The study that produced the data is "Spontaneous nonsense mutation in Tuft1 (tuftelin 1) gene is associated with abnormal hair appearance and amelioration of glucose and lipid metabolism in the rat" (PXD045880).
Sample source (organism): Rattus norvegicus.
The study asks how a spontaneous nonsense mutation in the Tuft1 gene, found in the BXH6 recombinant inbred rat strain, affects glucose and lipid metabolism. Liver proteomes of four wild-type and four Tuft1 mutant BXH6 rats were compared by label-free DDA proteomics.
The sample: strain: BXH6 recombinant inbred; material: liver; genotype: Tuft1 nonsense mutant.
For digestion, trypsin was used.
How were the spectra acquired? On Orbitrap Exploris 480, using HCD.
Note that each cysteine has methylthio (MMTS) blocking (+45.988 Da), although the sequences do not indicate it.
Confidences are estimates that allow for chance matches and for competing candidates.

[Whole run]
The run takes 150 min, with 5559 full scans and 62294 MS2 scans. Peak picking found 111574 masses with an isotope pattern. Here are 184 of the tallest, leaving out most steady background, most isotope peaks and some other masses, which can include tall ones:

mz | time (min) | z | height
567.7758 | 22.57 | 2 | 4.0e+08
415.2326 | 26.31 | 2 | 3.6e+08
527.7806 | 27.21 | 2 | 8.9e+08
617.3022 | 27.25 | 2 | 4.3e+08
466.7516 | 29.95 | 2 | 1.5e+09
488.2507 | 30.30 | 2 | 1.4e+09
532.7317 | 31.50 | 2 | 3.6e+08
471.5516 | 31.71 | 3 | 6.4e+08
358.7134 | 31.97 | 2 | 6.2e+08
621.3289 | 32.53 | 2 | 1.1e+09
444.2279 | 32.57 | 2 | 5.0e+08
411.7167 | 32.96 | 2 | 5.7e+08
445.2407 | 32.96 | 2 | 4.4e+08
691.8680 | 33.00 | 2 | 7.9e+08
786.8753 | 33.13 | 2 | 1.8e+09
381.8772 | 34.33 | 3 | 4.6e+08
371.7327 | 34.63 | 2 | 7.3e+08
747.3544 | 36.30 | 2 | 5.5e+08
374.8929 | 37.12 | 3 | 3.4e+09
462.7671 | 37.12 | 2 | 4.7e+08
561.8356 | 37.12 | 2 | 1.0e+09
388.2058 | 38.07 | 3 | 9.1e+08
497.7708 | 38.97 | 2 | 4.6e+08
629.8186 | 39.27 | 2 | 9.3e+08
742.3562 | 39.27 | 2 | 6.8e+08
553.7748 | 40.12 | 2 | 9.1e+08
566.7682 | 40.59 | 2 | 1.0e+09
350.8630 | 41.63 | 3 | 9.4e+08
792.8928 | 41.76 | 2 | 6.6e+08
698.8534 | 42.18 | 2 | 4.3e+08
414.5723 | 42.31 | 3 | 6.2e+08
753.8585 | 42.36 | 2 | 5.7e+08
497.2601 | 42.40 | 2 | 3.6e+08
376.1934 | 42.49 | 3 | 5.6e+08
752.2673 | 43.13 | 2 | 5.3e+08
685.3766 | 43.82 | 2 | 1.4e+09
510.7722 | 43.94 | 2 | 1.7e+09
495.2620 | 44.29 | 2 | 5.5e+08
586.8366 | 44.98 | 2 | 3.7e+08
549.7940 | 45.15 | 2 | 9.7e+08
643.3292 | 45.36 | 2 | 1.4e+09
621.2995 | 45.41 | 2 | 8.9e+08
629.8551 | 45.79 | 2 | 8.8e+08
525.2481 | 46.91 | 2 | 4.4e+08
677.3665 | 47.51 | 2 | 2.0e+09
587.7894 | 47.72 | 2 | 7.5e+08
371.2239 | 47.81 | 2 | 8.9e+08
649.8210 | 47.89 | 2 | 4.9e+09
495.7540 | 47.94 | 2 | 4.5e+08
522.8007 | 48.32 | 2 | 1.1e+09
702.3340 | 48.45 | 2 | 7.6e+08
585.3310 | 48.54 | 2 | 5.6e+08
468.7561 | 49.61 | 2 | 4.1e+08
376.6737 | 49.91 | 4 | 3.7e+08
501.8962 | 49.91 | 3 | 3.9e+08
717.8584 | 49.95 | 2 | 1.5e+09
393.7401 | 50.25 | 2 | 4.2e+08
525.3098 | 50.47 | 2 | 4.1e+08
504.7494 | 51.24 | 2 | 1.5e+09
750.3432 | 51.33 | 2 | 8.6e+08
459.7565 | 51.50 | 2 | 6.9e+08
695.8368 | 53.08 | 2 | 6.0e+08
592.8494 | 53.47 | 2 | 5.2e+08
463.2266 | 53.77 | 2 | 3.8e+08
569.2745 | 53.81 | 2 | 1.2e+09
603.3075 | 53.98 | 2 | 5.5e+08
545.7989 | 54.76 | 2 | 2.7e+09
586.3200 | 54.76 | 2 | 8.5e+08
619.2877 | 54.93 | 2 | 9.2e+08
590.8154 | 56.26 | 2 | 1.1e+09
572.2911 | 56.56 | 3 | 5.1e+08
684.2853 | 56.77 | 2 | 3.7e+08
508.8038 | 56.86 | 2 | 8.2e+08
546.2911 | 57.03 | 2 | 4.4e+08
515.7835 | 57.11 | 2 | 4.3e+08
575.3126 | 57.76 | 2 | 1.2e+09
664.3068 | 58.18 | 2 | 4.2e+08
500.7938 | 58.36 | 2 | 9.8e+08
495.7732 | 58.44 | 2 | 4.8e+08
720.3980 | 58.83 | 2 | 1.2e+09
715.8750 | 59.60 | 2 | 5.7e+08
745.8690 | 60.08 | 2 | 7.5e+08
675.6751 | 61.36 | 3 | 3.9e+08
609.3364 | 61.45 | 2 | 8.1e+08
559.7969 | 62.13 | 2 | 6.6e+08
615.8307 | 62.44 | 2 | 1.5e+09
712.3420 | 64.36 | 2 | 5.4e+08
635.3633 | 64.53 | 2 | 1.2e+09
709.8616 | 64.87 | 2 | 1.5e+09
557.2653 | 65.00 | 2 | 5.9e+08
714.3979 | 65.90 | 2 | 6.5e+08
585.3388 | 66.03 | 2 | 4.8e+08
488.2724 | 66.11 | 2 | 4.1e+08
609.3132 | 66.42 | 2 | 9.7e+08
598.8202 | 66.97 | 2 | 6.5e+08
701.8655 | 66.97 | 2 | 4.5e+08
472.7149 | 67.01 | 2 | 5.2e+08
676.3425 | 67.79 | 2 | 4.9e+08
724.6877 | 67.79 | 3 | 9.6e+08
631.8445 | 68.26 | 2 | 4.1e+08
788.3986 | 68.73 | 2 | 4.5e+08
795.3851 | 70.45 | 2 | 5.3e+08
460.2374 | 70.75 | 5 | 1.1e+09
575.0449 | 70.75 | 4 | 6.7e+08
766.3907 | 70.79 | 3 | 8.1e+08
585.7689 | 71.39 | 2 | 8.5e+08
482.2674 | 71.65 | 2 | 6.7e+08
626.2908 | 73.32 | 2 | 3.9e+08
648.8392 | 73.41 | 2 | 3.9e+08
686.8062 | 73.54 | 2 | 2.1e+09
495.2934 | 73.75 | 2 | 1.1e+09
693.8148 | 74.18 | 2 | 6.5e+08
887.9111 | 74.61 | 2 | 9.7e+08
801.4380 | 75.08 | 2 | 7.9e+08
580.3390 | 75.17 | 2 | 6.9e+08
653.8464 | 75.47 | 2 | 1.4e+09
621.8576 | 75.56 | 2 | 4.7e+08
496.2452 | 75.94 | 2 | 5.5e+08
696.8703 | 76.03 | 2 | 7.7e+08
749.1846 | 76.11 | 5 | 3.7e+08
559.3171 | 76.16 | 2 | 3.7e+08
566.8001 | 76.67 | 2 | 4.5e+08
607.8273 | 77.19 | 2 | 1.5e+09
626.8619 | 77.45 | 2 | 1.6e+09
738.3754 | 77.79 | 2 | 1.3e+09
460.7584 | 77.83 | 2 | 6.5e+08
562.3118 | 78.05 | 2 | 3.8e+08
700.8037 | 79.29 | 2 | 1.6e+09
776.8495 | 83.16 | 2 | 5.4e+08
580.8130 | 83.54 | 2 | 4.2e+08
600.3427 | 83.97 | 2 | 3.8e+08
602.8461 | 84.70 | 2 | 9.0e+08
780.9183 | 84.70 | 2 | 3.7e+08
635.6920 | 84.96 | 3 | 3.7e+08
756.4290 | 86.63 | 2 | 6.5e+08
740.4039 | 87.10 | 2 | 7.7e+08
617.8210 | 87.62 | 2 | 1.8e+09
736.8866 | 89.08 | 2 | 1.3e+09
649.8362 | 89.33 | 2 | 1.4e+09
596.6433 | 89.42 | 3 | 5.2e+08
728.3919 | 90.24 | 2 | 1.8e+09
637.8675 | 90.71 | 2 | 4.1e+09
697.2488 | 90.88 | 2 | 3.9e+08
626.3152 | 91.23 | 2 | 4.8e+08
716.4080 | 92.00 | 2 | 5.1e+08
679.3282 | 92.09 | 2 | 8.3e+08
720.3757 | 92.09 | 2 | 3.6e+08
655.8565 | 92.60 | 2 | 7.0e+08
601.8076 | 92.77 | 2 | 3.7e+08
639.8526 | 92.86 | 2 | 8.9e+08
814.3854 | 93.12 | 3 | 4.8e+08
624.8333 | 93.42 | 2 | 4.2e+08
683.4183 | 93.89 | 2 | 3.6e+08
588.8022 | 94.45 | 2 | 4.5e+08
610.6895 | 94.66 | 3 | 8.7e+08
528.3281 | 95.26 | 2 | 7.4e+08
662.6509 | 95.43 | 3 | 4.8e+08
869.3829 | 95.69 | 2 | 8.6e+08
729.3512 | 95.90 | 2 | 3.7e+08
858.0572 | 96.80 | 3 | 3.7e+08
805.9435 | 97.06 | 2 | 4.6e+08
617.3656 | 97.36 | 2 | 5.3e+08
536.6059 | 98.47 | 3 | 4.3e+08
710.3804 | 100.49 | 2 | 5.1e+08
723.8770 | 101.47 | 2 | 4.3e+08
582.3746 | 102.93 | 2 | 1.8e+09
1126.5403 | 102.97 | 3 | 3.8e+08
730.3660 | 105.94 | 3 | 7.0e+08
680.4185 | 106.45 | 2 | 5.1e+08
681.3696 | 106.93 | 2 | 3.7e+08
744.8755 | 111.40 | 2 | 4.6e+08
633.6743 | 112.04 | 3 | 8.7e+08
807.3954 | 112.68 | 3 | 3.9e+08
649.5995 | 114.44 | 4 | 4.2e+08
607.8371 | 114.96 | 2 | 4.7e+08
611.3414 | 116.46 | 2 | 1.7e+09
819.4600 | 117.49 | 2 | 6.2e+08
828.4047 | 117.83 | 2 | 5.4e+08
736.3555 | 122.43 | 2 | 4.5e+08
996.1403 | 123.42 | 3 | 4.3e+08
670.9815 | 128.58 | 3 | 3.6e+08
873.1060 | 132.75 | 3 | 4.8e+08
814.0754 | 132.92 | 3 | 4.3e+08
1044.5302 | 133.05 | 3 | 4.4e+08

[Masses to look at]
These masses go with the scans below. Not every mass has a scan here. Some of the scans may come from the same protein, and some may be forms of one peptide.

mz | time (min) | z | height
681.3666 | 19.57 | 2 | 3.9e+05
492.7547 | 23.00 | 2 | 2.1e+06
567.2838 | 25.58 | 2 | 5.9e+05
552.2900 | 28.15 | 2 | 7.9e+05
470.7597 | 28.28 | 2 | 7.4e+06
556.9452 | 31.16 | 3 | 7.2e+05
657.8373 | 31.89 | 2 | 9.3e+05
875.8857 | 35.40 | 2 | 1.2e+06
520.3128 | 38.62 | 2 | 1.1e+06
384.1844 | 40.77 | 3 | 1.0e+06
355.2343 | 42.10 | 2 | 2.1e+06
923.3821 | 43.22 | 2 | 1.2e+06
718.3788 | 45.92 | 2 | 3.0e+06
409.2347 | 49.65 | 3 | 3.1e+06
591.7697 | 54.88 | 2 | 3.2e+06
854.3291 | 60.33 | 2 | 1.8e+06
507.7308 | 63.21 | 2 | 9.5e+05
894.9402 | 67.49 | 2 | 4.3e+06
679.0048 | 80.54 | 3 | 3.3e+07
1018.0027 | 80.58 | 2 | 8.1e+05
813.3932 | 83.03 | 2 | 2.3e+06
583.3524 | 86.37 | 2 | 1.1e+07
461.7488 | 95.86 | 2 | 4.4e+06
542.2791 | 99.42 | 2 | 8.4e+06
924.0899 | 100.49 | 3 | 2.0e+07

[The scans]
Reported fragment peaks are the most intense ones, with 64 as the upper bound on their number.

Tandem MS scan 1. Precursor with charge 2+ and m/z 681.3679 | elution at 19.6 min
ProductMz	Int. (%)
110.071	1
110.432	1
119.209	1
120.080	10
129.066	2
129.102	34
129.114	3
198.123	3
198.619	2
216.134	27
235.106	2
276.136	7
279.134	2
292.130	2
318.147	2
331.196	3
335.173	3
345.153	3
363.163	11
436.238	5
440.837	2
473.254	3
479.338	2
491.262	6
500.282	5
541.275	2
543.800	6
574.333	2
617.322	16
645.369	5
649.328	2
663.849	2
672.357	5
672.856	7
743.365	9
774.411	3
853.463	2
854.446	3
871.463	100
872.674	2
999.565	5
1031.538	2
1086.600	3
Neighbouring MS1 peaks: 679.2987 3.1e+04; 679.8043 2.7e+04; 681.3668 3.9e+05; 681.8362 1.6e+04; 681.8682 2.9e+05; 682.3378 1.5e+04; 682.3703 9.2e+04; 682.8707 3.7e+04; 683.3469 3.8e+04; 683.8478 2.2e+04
Peaks accounted for:
y3 +PSK	331.196
y5 +SR	574.333
y6 +A	645.369
y7 +E	774.411
y8 +P	871.463
y8^2	436.238
y9 +K	999.565
y9^2	500.282
y10 +S	1086.600
y10^2	543.800
y11^2 +F	617.322
b2 +AG	129.066
b3 +F	276.136
b4 +S	363.163
b5 +K	491.262
b10	1031.538
y1-18	129.102
y2-18	216.134
y8-18	853.463
y8-17	854.446
b4-18	345.153
b5-18	473.254
a4	335.173
parent-18^2	672.357
parent-17^2	672.856
internal FS	235.106
internal GFS	292.130
internal PEASR	541.275
F immonium	120.080
R immonium	129.114
Assignment: AGFSKPEASRPSK (99%)
Protein: NADH:ubiquinone oxidoreductase subunit V3 (Ndufv3, G3V644)

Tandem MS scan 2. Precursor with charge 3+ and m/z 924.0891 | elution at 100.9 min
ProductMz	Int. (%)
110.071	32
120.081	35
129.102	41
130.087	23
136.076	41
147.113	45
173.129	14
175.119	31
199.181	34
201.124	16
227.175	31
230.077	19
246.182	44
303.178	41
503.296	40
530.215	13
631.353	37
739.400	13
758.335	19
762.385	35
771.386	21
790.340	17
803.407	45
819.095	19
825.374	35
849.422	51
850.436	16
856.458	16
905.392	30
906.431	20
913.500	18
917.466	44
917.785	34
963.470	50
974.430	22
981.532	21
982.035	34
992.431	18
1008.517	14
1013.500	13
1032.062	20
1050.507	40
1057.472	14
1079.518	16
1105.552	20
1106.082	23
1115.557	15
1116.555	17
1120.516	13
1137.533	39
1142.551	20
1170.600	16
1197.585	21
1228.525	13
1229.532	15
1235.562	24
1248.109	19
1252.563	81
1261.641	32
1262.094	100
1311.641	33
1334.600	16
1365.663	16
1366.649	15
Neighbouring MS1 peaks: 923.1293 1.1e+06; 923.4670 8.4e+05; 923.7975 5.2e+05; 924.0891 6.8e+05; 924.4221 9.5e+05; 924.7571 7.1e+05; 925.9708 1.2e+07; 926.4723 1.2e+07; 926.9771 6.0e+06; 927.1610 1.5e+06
Peaks accounted for:
y1 +R	175.119
y2 +Q	303.178
y4 +TV	503.296
y5 +Q	631.353
y6 +M	762.385
y7 +S	849.422
y8 +N	963.470
y9 +S	1050.507
y10 +S	1137.533
y11 +D	1252.563
y12 +L	1365.663
b2 +LL	227.175
b7	758.335
b8 +F	905.392
b9 +S	992.431
b12 +LND	1334.600
y10-17	1120.516
a2	199.181
F immonium	120.081
Assignment: LLEDGDDFSLNDALDSSNSMQTVQR (99%)
Protein: Keratin, type I cytoskeletal 18 (Krt18, Q5BJY9) (or a close relative)

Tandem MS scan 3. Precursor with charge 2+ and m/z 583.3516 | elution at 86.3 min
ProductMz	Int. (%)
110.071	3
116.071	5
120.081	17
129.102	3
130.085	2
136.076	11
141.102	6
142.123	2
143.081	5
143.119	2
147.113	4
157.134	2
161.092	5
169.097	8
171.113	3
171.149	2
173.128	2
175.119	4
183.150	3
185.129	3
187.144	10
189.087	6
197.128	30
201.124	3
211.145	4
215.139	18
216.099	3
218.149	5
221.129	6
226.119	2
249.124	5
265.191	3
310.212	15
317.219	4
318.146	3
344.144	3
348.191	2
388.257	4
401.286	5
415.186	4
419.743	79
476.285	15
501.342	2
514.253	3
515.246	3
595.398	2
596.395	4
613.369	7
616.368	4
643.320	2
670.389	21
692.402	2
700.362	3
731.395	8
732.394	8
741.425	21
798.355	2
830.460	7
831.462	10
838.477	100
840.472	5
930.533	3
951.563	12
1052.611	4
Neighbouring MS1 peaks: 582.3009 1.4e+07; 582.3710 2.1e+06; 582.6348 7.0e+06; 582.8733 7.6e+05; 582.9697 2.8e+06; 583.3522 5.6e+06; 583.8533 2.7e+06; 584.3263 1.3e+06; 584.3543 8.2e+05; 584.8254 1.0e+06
Peaks accounted for:
y1 +R	175.119
y3 +IL	401.286
y5 +PD	613.369
y6 +G	670.389
y7 +A	741.425
y8 +P	838.477
y8^2	419.743
y9 +L	951.563
y9^2	476.285
y10 +T	1052.611
b2 +IT	215.139
b2-18	197.128
b3-18	310.212
a2	187.144
internal PA-28	141.102
internal PA	169.097
internal LP-28	183.150
internal LP	211.145
internal PAG	226.119
Assignment: ITLPAGPDILR (99%)
Protein: Mal, T-cell differentiation protein 2 (Mal2, A0ABK0LCG0)

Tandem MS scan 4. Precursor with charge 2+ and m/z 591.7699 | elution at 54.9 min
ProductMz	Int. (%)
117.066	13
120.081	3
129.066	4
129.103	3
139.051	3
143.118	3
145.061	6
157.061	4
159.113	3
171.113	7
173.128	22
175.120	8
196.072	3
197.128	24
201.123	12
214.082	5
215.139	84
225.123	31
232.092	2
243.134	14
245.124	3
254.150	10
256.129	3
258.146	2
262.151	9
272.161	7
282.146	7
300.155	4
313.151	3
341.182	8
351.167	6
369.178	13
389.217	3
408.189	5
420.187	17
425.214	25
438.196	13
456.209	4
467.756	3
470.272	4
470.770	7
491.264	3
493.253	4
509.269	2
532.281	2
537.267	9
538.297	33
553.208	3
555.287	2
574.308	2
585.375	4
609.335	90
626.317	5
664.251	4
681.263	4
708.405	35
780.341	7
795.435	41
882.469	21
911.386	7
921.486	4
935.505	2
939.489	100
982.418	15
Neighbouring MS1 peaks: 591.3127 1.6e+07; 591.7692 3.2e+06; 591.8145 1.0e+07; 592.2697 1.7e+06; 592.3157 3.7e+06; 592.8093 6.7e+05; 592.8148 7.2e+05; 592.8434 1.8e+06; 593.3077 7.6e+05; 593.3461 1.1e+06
Peaks accounted for:
y4	553.208
y5 +Q	681.263
y6 +V	780.341
y7 +M	911.386
y8 +A	982.418
b2 +SL	201.123
b3 +A	272.161
y1-18	129.103
y5-17	664.251
b3-18	254.150
a2	173.128
Assignment: SLAMVQQECK (90%)
Protein: Afamin (Afm, P36953)
Probably mixed in: ELGSSVALYSR, 2+, precursor 591.31. Ions: y1 175.120, b2 243.134, y2 262.151, b3 300.155, y3 425.214, y4 538.297, y5 609.335, y6 708.405, y7 795.435, y8 882.469, y9 939.489

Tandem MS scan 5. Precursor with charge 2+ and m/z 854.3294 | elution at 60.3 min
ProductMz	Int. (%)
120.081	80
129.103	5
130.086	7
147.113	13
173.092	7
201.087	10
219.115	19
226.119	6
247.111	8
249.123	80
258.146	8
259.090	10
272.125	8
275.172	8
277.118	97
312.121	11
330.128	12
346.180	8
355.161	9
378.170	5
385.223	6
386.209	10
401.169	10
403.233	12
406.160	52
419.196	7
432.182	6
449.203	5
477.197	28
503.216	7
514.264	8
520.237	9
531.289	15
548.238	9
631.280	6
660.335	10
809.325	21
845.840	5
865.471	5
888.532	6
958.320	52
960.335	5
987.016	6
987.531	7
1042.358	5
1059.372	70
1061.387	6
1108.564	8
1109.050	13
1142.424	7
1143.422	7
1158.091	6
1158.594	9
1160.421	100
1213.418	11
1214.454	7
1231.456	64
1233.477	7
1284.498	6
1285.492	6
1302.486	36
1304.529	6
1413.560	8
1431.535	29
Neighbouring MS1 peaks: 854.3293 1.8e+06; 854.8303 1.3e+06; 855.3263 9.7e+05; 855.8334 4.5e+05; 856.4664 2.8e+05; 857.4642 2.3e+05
Peaks accounted for:
y1 +K	147.113
y2 +Q	275.172
y3 +Q	403.233
y4 +Q	531.289
y5 +E	660.335
y6 +C	809.325
y7 +C	958.320
y8 +T	1059.372
y9 +T	1160.421
y10 +A	1231.456
y11 +A	1302.486
y12 +E	1431.535
b2 +FE	277.118
b3 +E	406.160
b4 +A	477.197
b5 +A	548.238
y1-18	129.103
y1-17	130.086
y2-17	258.146
y4-17	514.264
a2	249.123
a3	378.170
a4	449.203
a5	520.237
internal AT	173.092
internal EA	201.087
internal EE	259.090
internal EAA	272.125
internal EEA-18	312.121
internal EEA	330.128
internal EEAA	401.169
F immonium	120.081
Assignment: FEEAATTCCEQQQK (99%)
Protein: Afamin (Afm, P36953)

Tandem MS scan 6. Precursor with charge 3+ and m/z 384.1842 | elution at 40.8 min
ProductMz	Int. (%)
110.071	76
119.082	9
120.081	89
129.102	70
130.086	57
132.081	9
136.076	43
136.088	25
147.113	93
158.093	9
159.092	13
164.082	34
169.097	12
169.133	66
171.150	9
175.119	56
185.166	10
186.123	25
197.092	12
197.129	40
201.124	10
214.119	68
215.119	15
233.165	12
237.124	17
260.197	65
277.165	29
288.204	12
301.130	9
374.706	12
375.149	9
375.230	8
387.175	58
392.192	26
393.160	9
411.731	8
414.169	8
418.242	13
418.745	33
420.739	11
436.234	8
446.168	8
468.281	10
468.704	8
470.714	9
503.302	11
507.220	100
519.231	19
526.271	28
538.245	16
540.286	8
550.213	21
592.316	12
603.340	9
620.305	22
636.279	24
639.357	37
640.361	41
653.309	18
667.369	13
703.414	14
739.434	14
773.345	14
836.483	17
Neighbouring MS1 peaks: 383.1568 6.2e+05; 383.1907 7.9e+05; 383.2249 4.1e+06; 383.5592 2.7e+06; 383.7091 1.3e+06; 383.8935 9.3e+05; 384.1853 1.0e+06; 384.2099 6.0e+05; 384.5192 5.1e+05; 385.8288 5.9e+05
Peaks accounted for:
y1 +K	147.113
y3 +PC	393.160
y6 +GVS	636.279
y7 +H	773.345
y7^2	387.175
y8^2 +Y	468.704
y9^2 +T	519.231
y1-18	129.102
y1-17	130.086
y3-18	375.149
b2-18	197.129
H immonium	110.071
Y immonium	136.076
Assignment: LTYHGVSPCK (99%)
Protein: E3 ubiquitin-protein ligase RNF14 (Rnf14, A6J3G1)

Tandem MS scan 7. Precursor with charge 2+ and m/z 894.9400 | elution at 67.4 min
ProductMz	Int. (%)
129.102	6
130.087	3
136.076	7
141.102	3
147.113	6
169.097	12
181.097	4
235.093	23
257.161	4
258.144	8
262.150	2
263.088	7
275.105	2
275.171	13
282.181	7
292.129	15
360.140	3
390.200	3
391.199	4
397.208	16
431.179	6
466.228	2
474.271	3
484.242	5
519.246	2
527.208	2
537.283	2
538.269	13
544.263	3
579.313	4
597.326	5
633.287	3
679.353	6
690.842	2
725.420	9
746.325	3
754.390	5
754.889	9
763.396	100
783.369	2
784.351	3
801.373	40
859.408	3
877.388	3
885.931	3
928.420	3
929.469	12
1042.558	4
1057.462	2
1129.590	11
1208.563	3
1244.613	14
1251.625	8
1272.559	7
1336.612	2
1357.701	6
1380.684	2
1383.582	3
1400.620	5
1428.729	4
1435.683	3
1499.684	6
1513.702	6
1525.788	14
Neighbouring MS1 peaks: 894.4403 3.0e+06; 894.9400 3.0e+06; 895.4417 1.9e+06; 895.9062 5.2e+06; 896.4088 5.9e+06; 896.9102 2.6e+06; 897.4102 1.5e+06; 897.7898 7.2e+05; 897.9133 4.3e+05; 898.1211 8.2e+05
Peaks accounted for:
y1 +K	147.113
y2 +Q	275.171
y3 +D	390.200
y4 +E	519.246
y5 +N	633.287
y7 +PA	801.373
y8 +K	929.469
y9 +L	1042.558
y10 +S	1129.590
y11 +D	1244.613
y12 +L	1357.701
y12^2	679.353
y13 +A	1428.729
y14 +P	1525.788
y14^2	763.396
b2 +CI	263.088
b3 +P	360.140
b4 +A	431.179
b5 +L	544.263
b7 +DS	746.325
b8 +L	859.408
b14	1513.702
y1-18	129.102
y1-17	130.087
y2-18	257.161
y2-17	258.144
y7-18	783.369
y7-17	784.351
y14-18^2	754.390
y14-17^2	754.889
b12-18	1251.625
b13-18^2	690.842
a2	235.093
parent-17^2	885.931
internal PA-28	141.102
internal PA	169.097
internal IPA	282.181
internal PALD	397.208
internal PALDS	484.242
internal PANED	527.208
internal PALDSL	597.326
Assignment: CIPALDSLKPANEDQK via the M+1 peak (90%)
Protein: 60 kDa heat shock protein, mitochondrial (Hspd1, P63039)
Probably mixed in: YQVQSQENFEPFM(ox)K, 2+, precursor 895.91. Ions: b2 292.129, b3 391.199, y4 538.269, y7 928.420, y8 1057.462, y10 1272.559, y11 1400.620, y12 1499.684

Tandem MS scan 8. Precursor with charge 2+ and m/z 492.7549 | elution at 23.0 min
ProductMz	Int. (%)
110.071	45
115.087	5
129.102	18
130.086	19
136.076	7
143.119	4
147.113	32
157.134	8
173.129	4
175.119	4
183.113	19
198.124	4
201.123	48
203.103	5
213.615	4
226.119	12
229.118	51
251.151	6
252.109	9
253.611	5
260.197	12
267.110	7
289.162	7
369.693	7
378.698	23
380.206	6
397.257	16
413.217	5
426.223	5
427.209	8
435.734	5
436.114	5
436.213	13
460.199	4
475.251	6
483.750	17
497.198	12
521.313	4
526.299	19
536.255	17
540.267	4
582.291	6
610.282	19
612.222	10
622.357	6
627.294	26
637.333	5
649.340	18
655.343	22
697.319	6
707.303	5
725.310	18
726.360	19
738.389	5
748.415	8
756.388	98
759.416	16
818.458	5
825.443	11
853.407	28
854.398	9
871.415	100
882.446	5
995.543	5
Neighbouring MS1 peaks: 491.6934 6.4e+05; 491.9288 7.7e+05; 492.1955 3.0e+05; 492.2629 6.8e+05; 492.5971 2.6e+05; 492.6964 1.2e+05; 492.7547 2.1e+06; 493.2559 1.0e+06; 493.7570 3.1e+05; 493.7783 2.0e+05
Peaks accounted for:
y1 +K	147.113
y2 +L	260.197
y3 +H	397.257
y4 +E	526.299
y5 +E	655.343
y6 +T	756.388
y6^2	378.698
y7 +D	871.415
y7^2	436.213
b2 +LD	229.118
b6	725.310
y1-18	129.102
y1-17	130.086
y5-18	637.333
y6-18^2	369.693
y7-18	853.407
y7-17	854.398
y7-18^2	427.209
b6-18	707.303
a2	201.123
a6	697.319
parent-18^2	483.750
internal HL	251.151
internal EH	267.110
internal TEEH	497.198
H immonium	110.071
Assignment: LDTEEHLK (99%)
Protein: Polyribonucleotide nucleotidyltransferase 1, mitochondrial (Pnpt1, G3V6G7)
Probably mixed in: HNVQGIVVSNHGGR, 3+, precursor 491.93. Ions: y1 175.119, b2 252.109, y3 289.162, y4 426.223, b5 536.255, y5 540.267, y6 627.294, b6 649.340, y7 726.360, b7 748.415, y10 995.543

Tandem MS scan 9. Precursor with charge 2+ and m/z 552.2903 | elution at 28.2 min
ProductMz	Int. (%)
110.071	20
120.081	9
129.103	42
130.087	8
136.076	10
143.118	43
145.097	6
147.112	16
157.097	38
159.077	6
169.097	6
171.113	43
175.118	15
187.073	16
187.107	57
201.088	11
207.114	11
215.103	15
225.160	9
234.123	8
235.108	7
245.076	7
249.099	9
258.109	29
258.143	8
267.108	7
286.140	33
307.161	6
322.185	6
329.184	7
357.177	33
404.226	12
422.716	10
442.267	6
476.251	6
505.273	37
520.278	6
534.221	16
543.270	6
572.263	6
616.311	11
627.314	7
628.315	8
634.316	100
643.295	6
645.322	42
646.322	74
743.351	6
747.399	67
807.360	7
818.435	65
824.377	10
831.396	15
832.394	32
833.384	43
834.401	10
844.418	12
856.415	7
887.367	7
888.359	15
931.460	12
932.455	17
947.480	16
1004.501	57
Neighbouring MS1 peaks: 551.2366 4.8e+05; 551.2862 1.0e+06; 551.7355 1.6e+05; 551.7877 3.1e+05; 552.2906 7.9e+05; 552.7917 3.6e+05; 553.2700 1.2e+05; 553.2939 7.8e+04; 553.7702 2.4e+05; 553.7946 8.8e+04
Peaks accounted for:
y1 +R	175.118
y3 +TQ	404.226
y4 +T	505.273
y5 +E	634.316
y6 +I	747.399
y7 +A	818.435
y8 +E	947.480
y9 +G	1004.501
b2 +VG	157.097
b3 +E	286.140
b4 +A	357.177
a2	129.103
a3	258.143
a4	329.184
internal GE-28	159.077
internal GE	187.073
internal EA	201.088
internal GEA	258.109
Assignment: VGEAIETTQR (99%)
Protein: RAN binding protein 10 (Ranbp10, D3Z7Z5)

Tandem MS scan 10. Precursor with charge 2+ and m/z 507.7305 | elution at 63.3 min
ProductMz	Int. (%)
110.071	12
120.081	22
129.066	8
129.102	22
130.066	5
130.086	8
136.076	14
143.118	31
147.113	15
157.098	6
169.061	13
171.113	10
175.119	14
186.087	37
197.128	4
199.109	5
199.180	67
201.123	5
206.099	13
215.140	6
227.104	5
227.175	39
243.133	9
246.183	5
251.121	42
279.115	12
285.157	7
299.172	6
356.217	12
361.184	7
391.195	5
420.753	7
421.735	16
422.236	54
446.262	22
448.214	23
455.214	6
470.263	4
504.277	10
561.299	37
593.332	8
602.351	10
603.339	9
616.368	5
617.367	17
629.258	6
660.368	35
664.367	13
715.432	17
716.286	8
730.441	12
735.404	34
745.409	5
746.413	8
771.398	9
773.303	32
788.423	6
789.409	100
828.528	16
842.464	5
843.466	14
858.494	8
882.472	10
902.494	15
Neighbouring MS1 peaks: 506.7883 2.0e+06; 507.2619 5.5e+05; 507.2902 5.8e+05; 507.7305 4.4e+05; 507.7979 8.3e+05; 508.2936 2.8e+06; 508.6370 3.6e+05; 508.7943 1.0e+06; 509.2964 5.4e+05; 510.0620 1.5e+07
Peaks accounted for:
y1 +R	175.119
y5	629.258
y6 +S	716.286
y7 +G	773.303
b2 +AG	129.066
b4 +LG	299.172
F immonium	120.081
Assignment: AGLGSCSFAR (90%)
Protein: RAN binding protein 10 (Ranbp10, D3Z7Z5)

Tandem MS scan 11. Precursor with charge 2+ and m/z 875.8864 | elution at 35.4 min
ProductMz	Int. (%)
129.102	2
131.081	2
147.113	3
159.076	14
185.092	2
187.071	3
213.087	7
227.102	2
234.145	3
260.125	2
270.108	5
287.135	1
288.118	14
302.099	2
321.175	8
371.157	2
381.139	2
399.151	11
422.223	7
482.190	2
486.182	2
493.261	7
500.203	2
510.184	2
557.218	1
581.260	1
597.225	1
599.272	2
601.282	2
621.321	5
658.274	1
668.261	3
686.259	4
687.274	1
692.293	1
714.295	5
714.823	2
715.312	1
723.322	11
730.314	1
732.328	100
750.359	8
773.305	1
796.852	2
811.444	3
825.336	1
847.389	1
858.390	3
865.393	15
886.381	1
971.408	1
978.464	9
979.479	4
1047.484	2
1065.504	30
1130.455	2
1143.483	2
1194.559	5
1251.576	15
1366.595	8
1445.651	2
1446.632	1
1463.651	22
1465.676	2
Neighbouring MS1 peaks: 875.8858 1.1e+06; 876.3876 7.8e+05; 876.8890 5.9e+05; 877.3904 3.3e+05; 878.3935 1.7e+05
Peaks accounted for:
y1 +K	147.113
y2 +S	234.145
y3 +S	321.175
y4 +T	422.223
y5 +A	493.261
y6 +Q	621.321
y7 +E	750.359
y8 +D	865.393
y9 +L	978.464
y10 +S	1065.504
y11 +E	1194.559
y12 +G	1251.576
y13 +D	1366.595
y14 +P	1463.651
y14^2	732.328
y15^2 +E	796.852
b2 +TG	159.076
b3 +E	288.118
b5 +PD	500.203
b6 +G	557.218
b7 +E	686.259
b8 +S	773.305
b9 +L	886.381
b11 +DE	1130.455
y1-18	129.102
y8-18	847.389
y10-18	1047.484
y14-18	1445.651
y14-17	1446.632
y14-18^2	723.322
b3-18	270.108
b5-18	482.190
b7-18	668.261
a2	131.081
a3	260.125
internal PD-28	185.092
internal GE	187.071
internal PD	213.087
internal EP	227.102
internal DGE	302.099
internal GEPD	399.151
internal PDGES	486.182
Assignment: TGEPDGESLDEQATSSK (99%)
Protein: CDC42 effector protein (Rho GTPase binding) 4 (Predicted), isoform CRA_a (Cdc42ep4, A0A8I5Y758)

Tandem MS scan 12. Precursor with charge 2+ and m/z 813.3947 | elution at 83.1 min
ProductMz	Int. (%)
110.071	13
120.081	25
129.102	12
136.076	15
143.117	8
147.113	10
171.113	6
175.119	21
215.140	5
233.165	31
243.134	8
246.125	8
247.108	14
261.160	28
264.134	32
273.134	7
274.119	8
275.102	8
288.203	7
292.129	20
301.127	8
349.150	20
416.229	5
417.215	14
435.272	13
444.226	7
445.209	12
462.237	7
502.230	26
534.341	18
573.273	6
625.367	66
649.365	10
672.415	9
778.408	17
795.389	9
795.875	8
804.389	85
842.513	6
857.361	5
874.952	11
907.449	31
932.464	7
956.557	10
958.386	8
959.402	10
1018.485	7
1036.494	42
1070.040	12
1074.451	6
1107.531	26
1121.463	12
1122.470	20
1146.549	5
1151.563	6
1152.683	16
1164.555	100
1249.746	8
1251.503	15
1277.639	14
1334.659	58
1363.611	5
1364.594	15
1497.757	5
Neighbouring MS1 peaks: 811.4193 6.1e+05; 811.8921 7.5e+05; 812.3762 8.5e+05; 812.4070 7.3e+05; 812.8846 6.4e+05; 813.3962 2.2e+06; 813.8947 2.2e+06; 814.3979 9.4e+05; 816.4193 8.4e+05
Peaks accounted for:
y1 +R	175.119
y2 +I	288.203
y3 +F	435.272
y4 +V	534.341
y5 +D	649.365
y6 +E	778.408
y7 +E	907.449
y8 +E	1036.494
y9 +A	1107.531
y10 +G	1164.555
y11 +L	1277.639
y12 +G	1334.659
b2 +QY	292.129
b3 +G	349.150
b4 +L	462.237
y8-18	1018.485
y10-18	1146.549
b2-18	274.119
b2-17	275.102
b4-18	444.226
b4-17	445.209
b5-17	502.230
a2	264.134
parent-18^2	804.389
internal GL-28	143.117
internal GL	171.113
internal FI-28	233.165
internal FI	261.160
F immonium	120.081
Y immonium	136.076
Assignment: QYGLGAEEEDVFIR (99%)
Protein: Peroxisomal biogenesis factor 11 gamma (Pex11g, D4AEJ6)

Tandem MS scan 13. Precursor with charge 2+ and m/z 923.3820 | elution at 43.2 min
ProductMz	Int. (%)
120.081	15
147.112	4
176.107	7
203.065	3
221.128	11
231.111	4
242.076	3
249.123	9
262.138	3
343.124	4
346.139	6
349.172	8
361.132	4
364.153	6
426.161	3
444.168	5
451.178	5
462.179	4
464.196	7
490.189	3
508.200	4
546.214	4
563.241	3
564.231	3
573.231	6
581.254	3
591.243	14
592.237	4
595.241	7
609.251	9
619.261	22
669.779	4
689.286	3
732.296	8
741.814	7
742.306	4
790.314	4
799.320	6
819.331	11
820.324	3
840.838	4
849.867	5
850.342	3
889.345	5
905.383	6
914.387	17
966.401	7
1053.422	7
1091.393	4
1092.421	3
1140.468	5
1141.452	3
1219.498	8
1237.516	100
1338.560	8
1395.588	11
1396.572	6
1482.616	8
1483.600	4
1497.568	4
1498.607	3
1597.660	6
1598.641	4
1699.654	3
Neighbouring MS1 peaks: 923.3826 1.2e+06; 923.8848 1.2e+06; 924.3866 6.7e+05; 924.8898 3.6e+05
Peaks accounted for:
y1 +K	147.112
y2 +D	262.138
y3 +S	349.172
y4 +D	464.196
y5 +M	595.241
y6 +H	732.296
y7 +S	819.331
y8 +F	966.401
y9 +S	1053.422
y10 +S	1140.468
y11 +P	1237.516
y11^2	619.261
y12 +T	1338.560
y12^2	669.779
y13 +G	1395.588
y14 +S	1482.616
y14^2	741.814
y15 +D	1597.660
y15^2	799.320
b2 +FT	249.123
b3 +D	364.153
b4 +S	451.178
b5 +G	508.200
b6 +T	609.251
b14	1497.568
b16 +SD	1699.654
b16^2	850.342
y11-18	1219.498
y13-18^2	689.286
y15-18^2	790.314
y16-18^2	840.838
b2-18	231.111
b3-18	346.139
b5-18	490.189
b6-18	591.243
a2	221.128
a6	581.254
parent-18^2	914.387
internal DS	203.065
F immonium	120.081
Assignment: FTDSGTPSSFSHMDSDK (99%)
Protein: Torsin-1A-interacting protein 2 (Tor1aip2, Q6P752)

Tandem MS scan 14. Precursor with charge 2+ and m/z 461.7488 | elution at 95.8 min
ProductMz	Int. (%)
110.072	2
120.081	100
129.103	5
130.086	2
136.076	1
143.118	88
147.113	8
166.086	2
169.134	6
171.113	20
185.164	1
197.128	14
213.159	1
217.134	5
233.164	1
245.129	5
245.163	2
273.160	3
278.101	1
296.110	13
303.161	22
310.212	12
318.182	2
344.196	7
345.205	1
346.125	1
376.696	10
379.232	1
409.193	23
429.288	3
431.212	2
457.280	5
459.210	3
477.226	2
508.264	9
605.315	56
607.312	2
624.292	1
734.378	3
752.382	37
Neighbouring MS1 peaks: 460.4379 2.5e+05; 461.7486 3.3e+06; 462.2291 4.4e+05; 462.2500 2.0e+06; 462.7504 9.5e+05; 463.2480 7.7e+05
Peaks accounted for:
y1 +K	147.113
y2 +C	296.110
y3 +L	409.193
y4 +V	508.264
y5 +P	605.315
y5^2	303.161
y6 +F	752.382
y6^2	376.696
b2 +GI	171.113
b3 +F	318.182
y1-18	129.103
y1-17	130.086
y2-18	278.101
a2	143.118
internal PV-28	169.134
internal VL-28	185.164
internal PV	197.128
internal VL	213.159
internal FP-28	217.134
internal FP	245.129
internal PVL	310.212
internal FPV	344.196
internal IFPV	457.280
internal PVLC	459.210
F immonium	120.081
Assignment: GIFPVLCK (99%)
Protein: Pyruvate kinase PKM (Pkm, P11980)

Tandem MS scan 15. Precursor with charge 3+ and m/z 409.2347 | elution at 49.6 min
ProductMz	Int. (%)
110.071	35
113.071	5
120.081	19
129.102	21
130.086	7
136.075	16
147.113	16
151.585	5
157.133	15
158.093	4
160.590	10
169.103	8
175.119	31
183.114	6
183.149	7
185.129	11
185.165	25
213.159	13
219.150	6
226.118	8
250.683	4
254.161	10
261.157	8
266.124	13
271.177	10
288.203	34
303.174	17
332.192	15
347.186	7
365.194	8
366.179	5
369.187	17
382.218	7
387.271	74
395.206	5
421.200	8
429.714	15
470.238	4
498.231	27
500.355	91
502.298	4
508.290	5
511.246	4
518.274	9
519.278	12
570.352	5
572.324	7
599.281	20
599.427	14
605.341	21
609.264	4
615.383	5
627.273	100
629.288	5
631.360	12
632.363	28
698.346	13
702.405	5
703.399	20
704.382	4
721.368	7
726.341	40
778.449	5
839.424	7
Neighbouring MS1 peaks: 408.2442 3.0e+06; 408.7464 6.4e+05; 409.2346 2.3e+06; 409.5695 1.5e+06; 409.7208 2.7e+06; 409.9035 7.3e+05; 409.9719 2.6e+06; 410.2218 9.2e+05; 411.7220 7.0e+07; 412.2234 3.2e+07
Peaks accounted for:
y1 +R	175.119
y2 +L	288.203
y3 +V	387.271
y4 +L	500.355
y4^2	250.683
y5 +V	599.427
b2 +RP	254.161
b3 +D	369.187
b4 +E	498.231
b5 +E	627.273
b6 +V	726.341
b7 +L	839.424
y1-17	158.093
y2-17	271.177
b5-18	609.264
a4	470.238
a5	599.281
a6	698.346
internal VL-28	185.165
internal VL	213.159
Assignment: RPDEEVLVLR (99%)
Protein: Eukaryotic translation initiation factor 5B (Eif5b, B2GUV7)

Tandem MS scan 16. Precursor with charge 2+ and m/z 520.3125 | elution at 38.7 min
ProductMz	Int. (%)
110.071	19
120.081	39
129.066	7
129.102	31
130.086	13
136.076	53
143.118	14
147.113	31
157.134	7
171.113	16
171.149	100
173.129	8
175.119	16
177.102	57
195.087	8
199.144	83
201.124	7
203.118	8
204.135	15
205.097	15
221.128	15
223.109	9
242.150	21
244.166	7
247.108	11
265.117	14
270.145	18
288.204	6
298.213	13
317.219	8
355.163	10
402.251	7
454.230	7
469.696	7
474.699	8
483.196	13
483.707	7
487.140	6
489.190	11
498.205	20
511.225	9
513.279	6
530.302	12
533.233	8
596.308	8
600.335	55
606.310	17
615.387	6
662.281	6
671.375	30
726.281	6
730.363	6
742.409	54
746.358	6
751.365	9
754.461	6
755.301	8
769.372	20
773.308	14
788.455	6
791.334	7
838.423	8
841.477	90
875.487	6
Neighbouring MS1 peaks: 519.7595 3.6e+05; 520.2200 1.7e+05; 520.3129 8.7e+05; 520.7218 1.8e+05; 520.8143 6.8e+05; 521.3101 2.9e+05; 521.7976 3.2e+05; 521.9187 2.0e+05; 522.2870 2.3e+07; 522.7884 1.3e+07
Peaks accounted for:
y1 +K	147.113
y5	600.335
y6 +A	671.375
y7 +A	742.409
y8 +V	841.477
b2 +VV	199.144
b3 +V	298.213
y1-18	129.102
y1-17	130.086
a2	171.149
internal VA-28	143.118
internal VA	171.113
internal VAA	242.150
internal PQE	355.163
internal PQEV	454.230
Assignment: VVVAAPQEVK (99%)
Protein: Integrin subunit alpha D (Itgam, A0A0G2K4L8)

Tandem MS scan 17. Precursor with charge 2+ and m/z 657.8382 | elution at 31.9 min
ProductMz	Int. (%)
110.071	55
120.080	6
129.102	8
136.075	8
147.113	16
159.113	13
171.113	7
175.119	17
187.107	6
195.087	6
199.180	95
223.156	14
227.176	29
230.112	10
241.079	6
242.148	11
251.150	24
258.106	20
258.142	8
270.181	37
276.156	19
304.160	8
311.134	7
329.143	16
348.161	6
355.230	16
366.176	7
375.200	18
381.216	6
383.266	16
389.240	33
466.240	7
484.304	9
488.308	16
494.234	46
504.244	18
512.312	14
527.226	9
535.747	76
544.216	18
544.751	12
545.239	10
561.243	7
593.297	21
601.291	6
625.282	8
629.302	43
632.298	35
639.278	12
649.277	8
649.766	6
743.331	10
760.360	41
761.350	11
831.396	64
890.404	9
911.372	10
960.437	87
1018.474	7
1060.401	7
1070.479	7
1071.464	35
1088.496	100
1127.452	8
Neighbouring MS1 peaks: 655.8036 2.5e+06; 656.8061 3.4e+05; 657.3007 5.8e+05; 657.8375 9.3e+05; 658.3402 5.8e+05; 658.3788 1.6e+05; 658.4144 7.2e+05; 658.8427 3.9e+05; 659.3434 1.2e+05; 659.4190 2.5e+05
Peaks accounted for:
y1 +R	175.119
y2 +E	304.160
y3 +A	375.200
y4 +E	504.244
y5 +Q	632.298
y6 +Q	760.360
y7 +A	831.396
y8 +E	960.437
y9 +Q	1088.496
y9^2	544.751
y10^2 +I	601.291
b2 +LI	227.176
b3 +Q	355.230
y6-17	743.331
y9-18	1070.479
y9-17	1071.464
y9-18^2	535.747
a2	199.180
internal QE-28	230.112
internal IQ	242.148
internal QE	258.106
internal QEA-18	311.134
internal QEA	329.143
Assignment: LIQEAQQEAER (99%)
Protein: Ubiquitin-associated protein 1 (Ubap1, Q5XIS7)

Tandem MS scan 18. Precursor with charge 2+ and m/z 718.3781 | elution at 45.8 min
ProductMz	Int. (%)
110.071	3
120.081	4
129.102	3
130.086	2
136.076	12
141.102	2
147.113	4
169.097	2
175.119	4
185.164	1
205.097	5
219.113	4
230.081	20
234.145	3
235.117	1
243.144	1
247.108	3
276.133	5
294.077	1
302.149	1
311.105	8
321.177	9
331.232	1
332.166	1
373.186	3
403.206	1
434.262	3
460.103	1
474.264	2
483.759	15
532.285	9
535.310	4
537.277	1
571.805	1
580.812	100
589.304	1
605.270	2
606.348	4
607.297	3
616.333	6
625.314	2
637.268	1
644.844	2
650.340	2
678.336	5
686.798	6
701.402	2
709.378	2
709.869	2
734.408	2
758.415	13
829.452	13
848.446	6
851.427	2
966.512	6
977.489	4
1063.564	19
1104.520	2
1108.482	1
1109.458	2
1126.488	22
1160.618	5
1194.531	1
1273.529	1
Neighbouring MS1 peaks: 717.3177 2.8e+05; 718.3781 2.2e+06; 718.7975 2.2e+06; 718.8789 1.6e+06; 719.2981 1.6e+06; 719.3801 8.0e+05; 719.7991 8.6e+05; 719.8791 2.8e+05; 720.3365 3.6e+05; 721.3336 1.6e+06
Peaks accounted for:
y1 +R	175.119
y4 +GLE	474.264
y8	758.415
y9 +A	829.452
y10 +H	966.512
y10^2	483.759
y11 +P	1063.564
y11^2	532.285
y12 +P	1160.618
y12^2	580.812
y13^2 +A	616.333
y14^2 +G	644.844
b2 +FG	205.097
b3 +A	276.133
b4 +P	373.186
b6 +PH	607.297
b7 +A	678.336
y12-18^2	571.805
a7	650.340
internal AP-28	141.102
internal AP	169.097
internal PH	235.117
internal APPH	403.206
H immonium	110.071
F immonium	120.081
Assignment: FGAPPHAGGGIGLER (99%)
Protein: Aspartate--tRNA ligase, cytoplasmic (Dars1, P15178)
Probably mixed in: YM(ox)CENQATISSK, 2+, precursor 718.80. Ions: y1 147.113, y2 234.145, b2 311.105, y3 321.177, y4 434.262, b3 460.103, y5 535.310, y6 606.348, y7 734.408, y8 848.446, y9 977.489, y10 1126.488, y11 1273.529

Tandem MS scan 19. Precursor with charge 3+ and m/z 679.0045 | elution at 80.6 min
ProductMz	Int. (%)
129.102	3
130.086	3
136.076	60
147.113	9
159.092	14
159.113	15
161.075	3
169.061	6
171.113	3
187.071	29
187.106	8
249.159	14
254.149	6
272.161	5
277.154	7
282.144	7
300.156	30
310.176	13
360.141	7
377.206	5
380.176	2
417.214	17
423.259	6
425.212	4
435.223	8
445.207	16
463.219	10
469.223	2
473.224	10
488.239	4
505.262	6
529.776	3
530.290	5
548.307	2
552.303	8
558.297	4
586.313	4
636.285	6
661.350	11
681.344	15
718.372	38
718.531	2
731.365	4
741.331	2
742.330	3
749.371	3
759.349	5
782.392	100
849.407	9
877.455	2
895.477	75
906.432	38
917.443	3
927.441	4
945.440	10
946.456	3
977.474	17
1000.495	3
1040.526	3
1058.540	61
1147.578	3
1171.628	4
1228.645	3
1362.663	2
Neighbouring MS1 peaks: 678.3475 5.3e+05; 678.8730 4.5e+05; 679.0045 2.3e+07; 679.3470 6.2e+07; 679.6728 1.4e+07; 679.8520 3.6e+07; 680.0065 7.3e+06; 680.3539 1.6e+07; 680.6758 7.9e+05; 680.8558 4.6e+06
Peaks accounted for:
y1 +K	147.113
y3 +TE	377.206
y4 +Q	505.262
y6 +GV	661.350
y7 +G	718.372
y8 +M	849.407
y8^2	425.212
y9 +G	906.432
y10 +A	977.474
y12 +GL	1147.578
y15 +GSA	1362.663
y16^2 +V	731.365
b2 +SV	187.106
b11	945.440
b12 +L	1058.540
y1-18	129.102
y1-17	130.086
y4-17	488.239
y5-18	586.313
y9-17^2	445.207
b5-18	469.223
b11-18	927.441
b12-18	1040.526
a2	159.113
a11	917.443
W immonium	159.092
Assignment: SVWGGSVGSAGLAGMGGVQTEK (99%)
Protein: Keratin, type I cytoskeletal 18 (Krt18, Q5BJY9) (or a close relative)
Probably mixed in: EGLYITEEIYK, 2+, precursor 679.35. Ions: b2 187.071, b3 300.156, y2 310.176, y3 423.259, b4 463.219, y4 552.303, y5 681.344, y6 782.392, y7 895.477, y9 1171.628, y10 1228.645

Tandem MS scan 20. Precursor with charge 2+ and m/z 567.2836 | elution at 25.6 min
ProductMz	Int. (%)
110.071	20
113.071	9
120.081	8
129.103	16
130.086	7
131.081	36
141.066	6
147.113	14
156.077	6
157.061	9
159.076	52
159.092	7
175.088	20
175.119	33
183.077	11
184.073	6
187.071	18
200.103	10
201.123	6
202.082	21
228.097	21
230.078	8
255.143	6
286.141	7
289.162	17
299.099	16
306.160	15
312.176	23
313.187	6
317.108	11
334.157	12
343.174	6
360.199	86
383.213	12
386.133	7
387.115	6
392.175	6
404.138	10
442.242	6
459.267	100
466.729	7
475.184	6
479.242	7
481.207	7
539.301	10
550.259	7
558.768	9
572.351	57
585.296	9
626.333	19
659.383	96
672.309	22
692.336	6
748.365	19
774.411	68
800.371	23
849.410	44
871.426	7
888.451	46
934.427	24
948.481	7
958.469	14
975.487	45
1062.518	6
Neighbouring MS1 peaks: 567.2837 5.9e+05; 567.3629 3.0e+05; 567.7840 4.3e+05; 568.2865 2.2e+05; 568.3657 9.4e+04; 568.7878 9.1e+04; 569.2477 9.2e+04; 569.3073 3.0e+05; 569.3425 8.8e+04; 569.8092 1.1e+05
Peaks accounted for:
y1 +R	175.119
y2 +N	289.162
y3 +A	360.199
y4 +V	459.267
y5 +L	572.351
y6 +S	659.383
y7 +D	774.411
y8 +N	888.451
y9 +S	975.487
y10 +S	1062.518
b2 +AS	159.076
y3-17	343.174
y4-17	442.242
y8-17	871.426
y9-18^2	479.242
b2-18	141.066
b3-18	228.097
a2	131.081
parent-17^2	558.768
internal SN-18	184.073
internal SL	201.123
internal SN	202.082
internal ND	230.078
internal SND-18	299.099
internal SND	317.108
internal SSND	404.138
Assignment: ASSNDSLVANR (99%)
Protein: Lamina-associated polypeptide 2, isoform beta (Tmpo, Q62733)
Probably mixed in: DAVTYTEHAK, 2+, precursor 567.78. Ions: y1 147.113, b2 187.071, b3 286.141, y5 585.296, y6 748.365, y7 849.410, y8 948.481

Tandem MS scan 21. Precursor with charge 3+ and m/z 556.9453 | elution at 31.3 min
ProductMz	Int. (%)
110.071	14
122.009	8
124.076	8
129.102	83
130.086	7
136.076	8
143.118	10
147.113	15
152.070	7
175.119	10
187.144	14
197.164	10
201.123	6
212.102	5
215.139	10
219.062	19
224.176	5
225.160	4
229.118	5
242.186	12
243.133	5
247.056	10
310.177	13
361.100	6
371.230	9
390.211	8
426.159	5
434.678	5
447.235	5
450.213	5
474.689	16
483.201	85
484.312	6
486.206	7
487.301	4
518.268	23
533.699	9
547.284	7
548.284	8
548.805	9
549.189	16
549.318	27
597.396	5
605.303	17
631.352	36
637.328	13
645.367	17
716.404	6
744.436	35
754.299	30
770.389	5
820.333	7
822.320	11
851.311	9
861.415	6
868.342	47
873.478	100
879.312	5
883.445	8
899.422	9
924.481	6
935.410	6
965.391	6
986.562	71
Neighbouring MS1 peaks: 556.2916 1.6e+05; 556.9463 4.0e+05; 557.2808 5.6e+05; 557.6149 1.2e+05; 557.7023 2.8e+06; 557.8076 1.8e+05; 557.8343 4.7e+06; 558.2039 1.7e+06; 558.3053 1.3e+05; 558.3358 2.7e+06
Peaks accounted for:
y1 +K	147.113
y4 +SRP	487.301
y6 +GT	645.367
y7 +A	716.404
y14^2	770.389
y1-18	129.102
y1-17	130.086
b7-18	822.320
b8-18	935.410
H immonium	110.071
Assignment: ETDEHLDLAGTSRPK (90%)
Protein: PPFIA binding protein 1 (Ppfibp1, A0A8I6ATF2)
Probably mixed in: KLEIIQSQR, 2+, precursor 557.83. Ions: y1 175.119, b2 242.186, b3 371.230, y3 390.211, b4 484.312, y4 518.268, b5 597.396, y5 631.352, y6 744.436, y7 873.478, y8 986.562

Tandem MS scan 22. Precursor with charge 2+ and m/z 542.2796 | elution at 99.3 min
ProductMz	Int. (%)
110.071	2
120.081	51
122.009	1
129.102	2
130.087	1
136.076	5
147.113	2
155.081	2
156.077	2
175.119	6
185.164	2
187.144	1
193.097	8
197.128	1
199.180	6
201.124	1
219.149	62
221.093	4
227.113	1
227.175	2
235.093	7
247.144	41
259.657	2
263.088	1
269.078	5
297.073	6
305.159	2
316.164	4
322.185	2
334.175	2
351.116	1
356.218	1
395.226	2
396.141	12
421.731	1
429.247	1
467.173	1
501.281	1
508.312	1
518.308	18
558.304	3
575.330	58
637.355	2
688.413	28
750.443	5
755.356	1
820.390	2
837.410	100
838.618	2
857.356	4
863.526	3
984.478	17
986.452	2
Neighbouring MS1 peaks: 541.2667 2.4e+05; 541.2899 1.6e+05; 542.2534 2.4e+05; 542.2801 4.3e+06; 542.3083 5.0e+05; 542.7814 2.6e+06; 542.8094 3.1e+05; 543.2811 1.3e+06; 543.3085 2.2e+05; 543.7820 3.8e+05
Peaks accounted for:
y1 +R	175.119
y2 +F	322.185
y4 +PV	518.308
y4^2	259.657
y5 +G	575.330
y6 +I	688.413
y7 +C	837.410
y8 +F	984.478
b2 +VF	247.144
b3 +C	396.141
y2-17	305.159
y4-17	501.281
y5-17	558.304
y7-17	820.390
a2	219.149
internal GP	155.081
internal PV	197.128
internal CI-28	235.093
internal CI	263.088
internal FC-28	269.078
internal FC	297.073
F immonium	120.081
Assignment: VFCIGPVFR (99%)
Protein: Aspartate--tRNA ligase, cytoplasmic (Dars1, P15178)

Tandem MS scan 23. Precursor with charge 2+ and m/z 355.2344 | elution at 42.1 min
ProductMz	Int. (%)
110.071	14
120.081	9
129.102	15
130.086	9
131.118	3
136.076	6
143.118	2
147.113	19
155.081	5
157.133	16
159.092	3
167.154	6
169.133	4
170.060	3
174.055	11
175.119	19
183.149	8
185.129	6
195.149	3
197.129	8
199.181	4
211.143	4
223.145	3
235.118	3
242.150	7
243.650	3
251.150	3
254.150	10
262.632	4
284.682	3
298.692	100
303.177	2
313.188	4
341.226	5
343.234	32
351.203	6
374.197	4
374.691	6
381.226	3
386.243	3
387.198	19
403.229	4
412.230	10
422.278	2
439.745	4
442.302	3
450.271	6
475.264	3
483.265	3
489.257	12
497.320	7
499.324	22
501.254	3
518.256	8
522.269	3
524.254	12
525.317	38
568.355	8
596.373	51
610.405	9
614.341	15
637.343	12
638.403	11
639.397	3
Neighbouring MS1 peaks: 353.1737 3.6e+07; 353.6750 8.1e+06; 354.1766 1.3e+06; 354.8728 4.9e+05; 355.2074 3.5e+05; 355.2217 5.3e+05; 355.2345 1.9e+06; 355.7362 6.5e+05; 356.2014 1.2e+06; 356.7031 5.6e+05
Peaks accounted for:
y1 +K	147.113
y3 +PV	343.234
y4 +V	442.302
y5 +G	499.324
y6 +P	596.373
y6^2	298.692
b2 +LP	211.143
y1-18	129.102
y1-17	130.086
a2	183.149
internal PGV	254.150
internal PGVP	351.203
internal PGVPV	450.271
Assignment: LPGVPVK (99%)
Protein: Polyribonucleotide nucleotidyltransferase 1, mitochondrial (Pnpt1, G3V6G7)

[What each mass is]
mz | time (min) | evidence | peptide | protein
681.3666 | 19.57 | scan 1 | AGFSKPEASRPSK | Ndufv3
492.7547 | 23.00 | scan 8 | LDTEEHLK | Pnpt1
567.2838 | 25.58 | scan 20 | ASSNDSLVANR | Tmpo
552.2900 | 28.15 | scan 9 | VGEAIETTQR | Ranbp10
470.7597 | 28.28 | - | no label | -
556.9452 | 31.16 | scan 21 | ETDEHLDLAGTSRPK | Ppfibp1
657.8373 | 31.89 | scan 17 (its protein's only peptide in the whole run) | LIQEAQQEAER | Ubap1 (rests on one peptide)
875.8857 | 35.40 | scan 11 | TGEPDGESLDEQATSSK | Cdc42ep4
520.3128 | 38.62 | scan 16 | VVVAAPQEVK | Itgam
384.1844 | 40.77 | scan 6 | LTYHGVSPCK | Rnf14
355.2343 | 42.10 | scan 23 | LPGVPVK | Pnpt1
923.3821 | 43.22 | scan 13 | FTDSGTPSSFSHMDSDK | Tor1aip2
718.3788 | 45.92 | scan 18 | FGAPPHAGGGIGLER | Dars1
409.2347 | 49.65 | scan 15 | RPDEEVLVLR | Eif5b
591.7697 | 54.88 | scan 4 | SLAMVQQECK | Afm
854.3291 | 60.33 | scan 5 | FEEAATTCCEQQQK | Afm
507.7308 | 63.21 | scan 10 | AGLGSCSFAR | Ranbp10
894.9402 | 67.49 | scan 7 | CIPALDSLKPANEDQK via the M+1 peak | Hspd1
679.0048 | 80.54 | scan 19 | SVWGGSVGSAGLAGMGGVQTEK | Krt18 (or a close relative)
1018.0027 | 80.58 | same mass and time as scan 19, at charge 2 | SVWGGSVGSAGLAGMGGVQTEK | Krt18 (or a close relative)
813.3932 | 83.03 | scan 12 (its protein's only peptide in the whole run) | QYGLGAEEEDVFIR | Pex11g (rests on one peptide)
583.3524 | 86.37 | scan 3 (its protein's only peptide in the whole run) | ITLPAGPDILR | Mal2 (rests on one peptide)
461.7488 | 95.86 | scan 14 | GIFPVLCK | Pkm
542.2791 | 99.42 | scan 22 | VFCIGPVFR | Dars1
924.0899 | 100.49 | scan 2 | LLEDGDDFSLNDALDSSNSMQTVQR | Krt18 (or a close relative)

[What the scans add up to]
- Scans 2 and 19: 2 peptides of Keratin, type I cytoskeletal 18 (Krt18, Q5BJY9). These scans cover residues 52-73 and 376-400 of its 423 residues.
- Scans 4 and 5: 2 peptides of Afamin (Afm, P36953). These scans cover residues 185-198 and 408-417 of its 608 residues.
- Scans 8 and 23: 2 peptides of Polyribonucleotide nucleotidyltransferase 1, mitochondrial (Pnpt1, G3V6G7). These scans cover residues 318-325 and 563-569 of its 784 residues.
- Scans 9 and 10: 2 peptides of RAN binding protein 10 (Ranbp10, D3Z7Z5). These scans cover residues 405-414 and 719-728 of its 734 residues.
- Scans 18 and 22: 2 peptides of Aspartate--tRNA ligase, cytoplasmic (Dars1, P15178). These scans cover residues 265-273 and 461-475 of its 501 residues.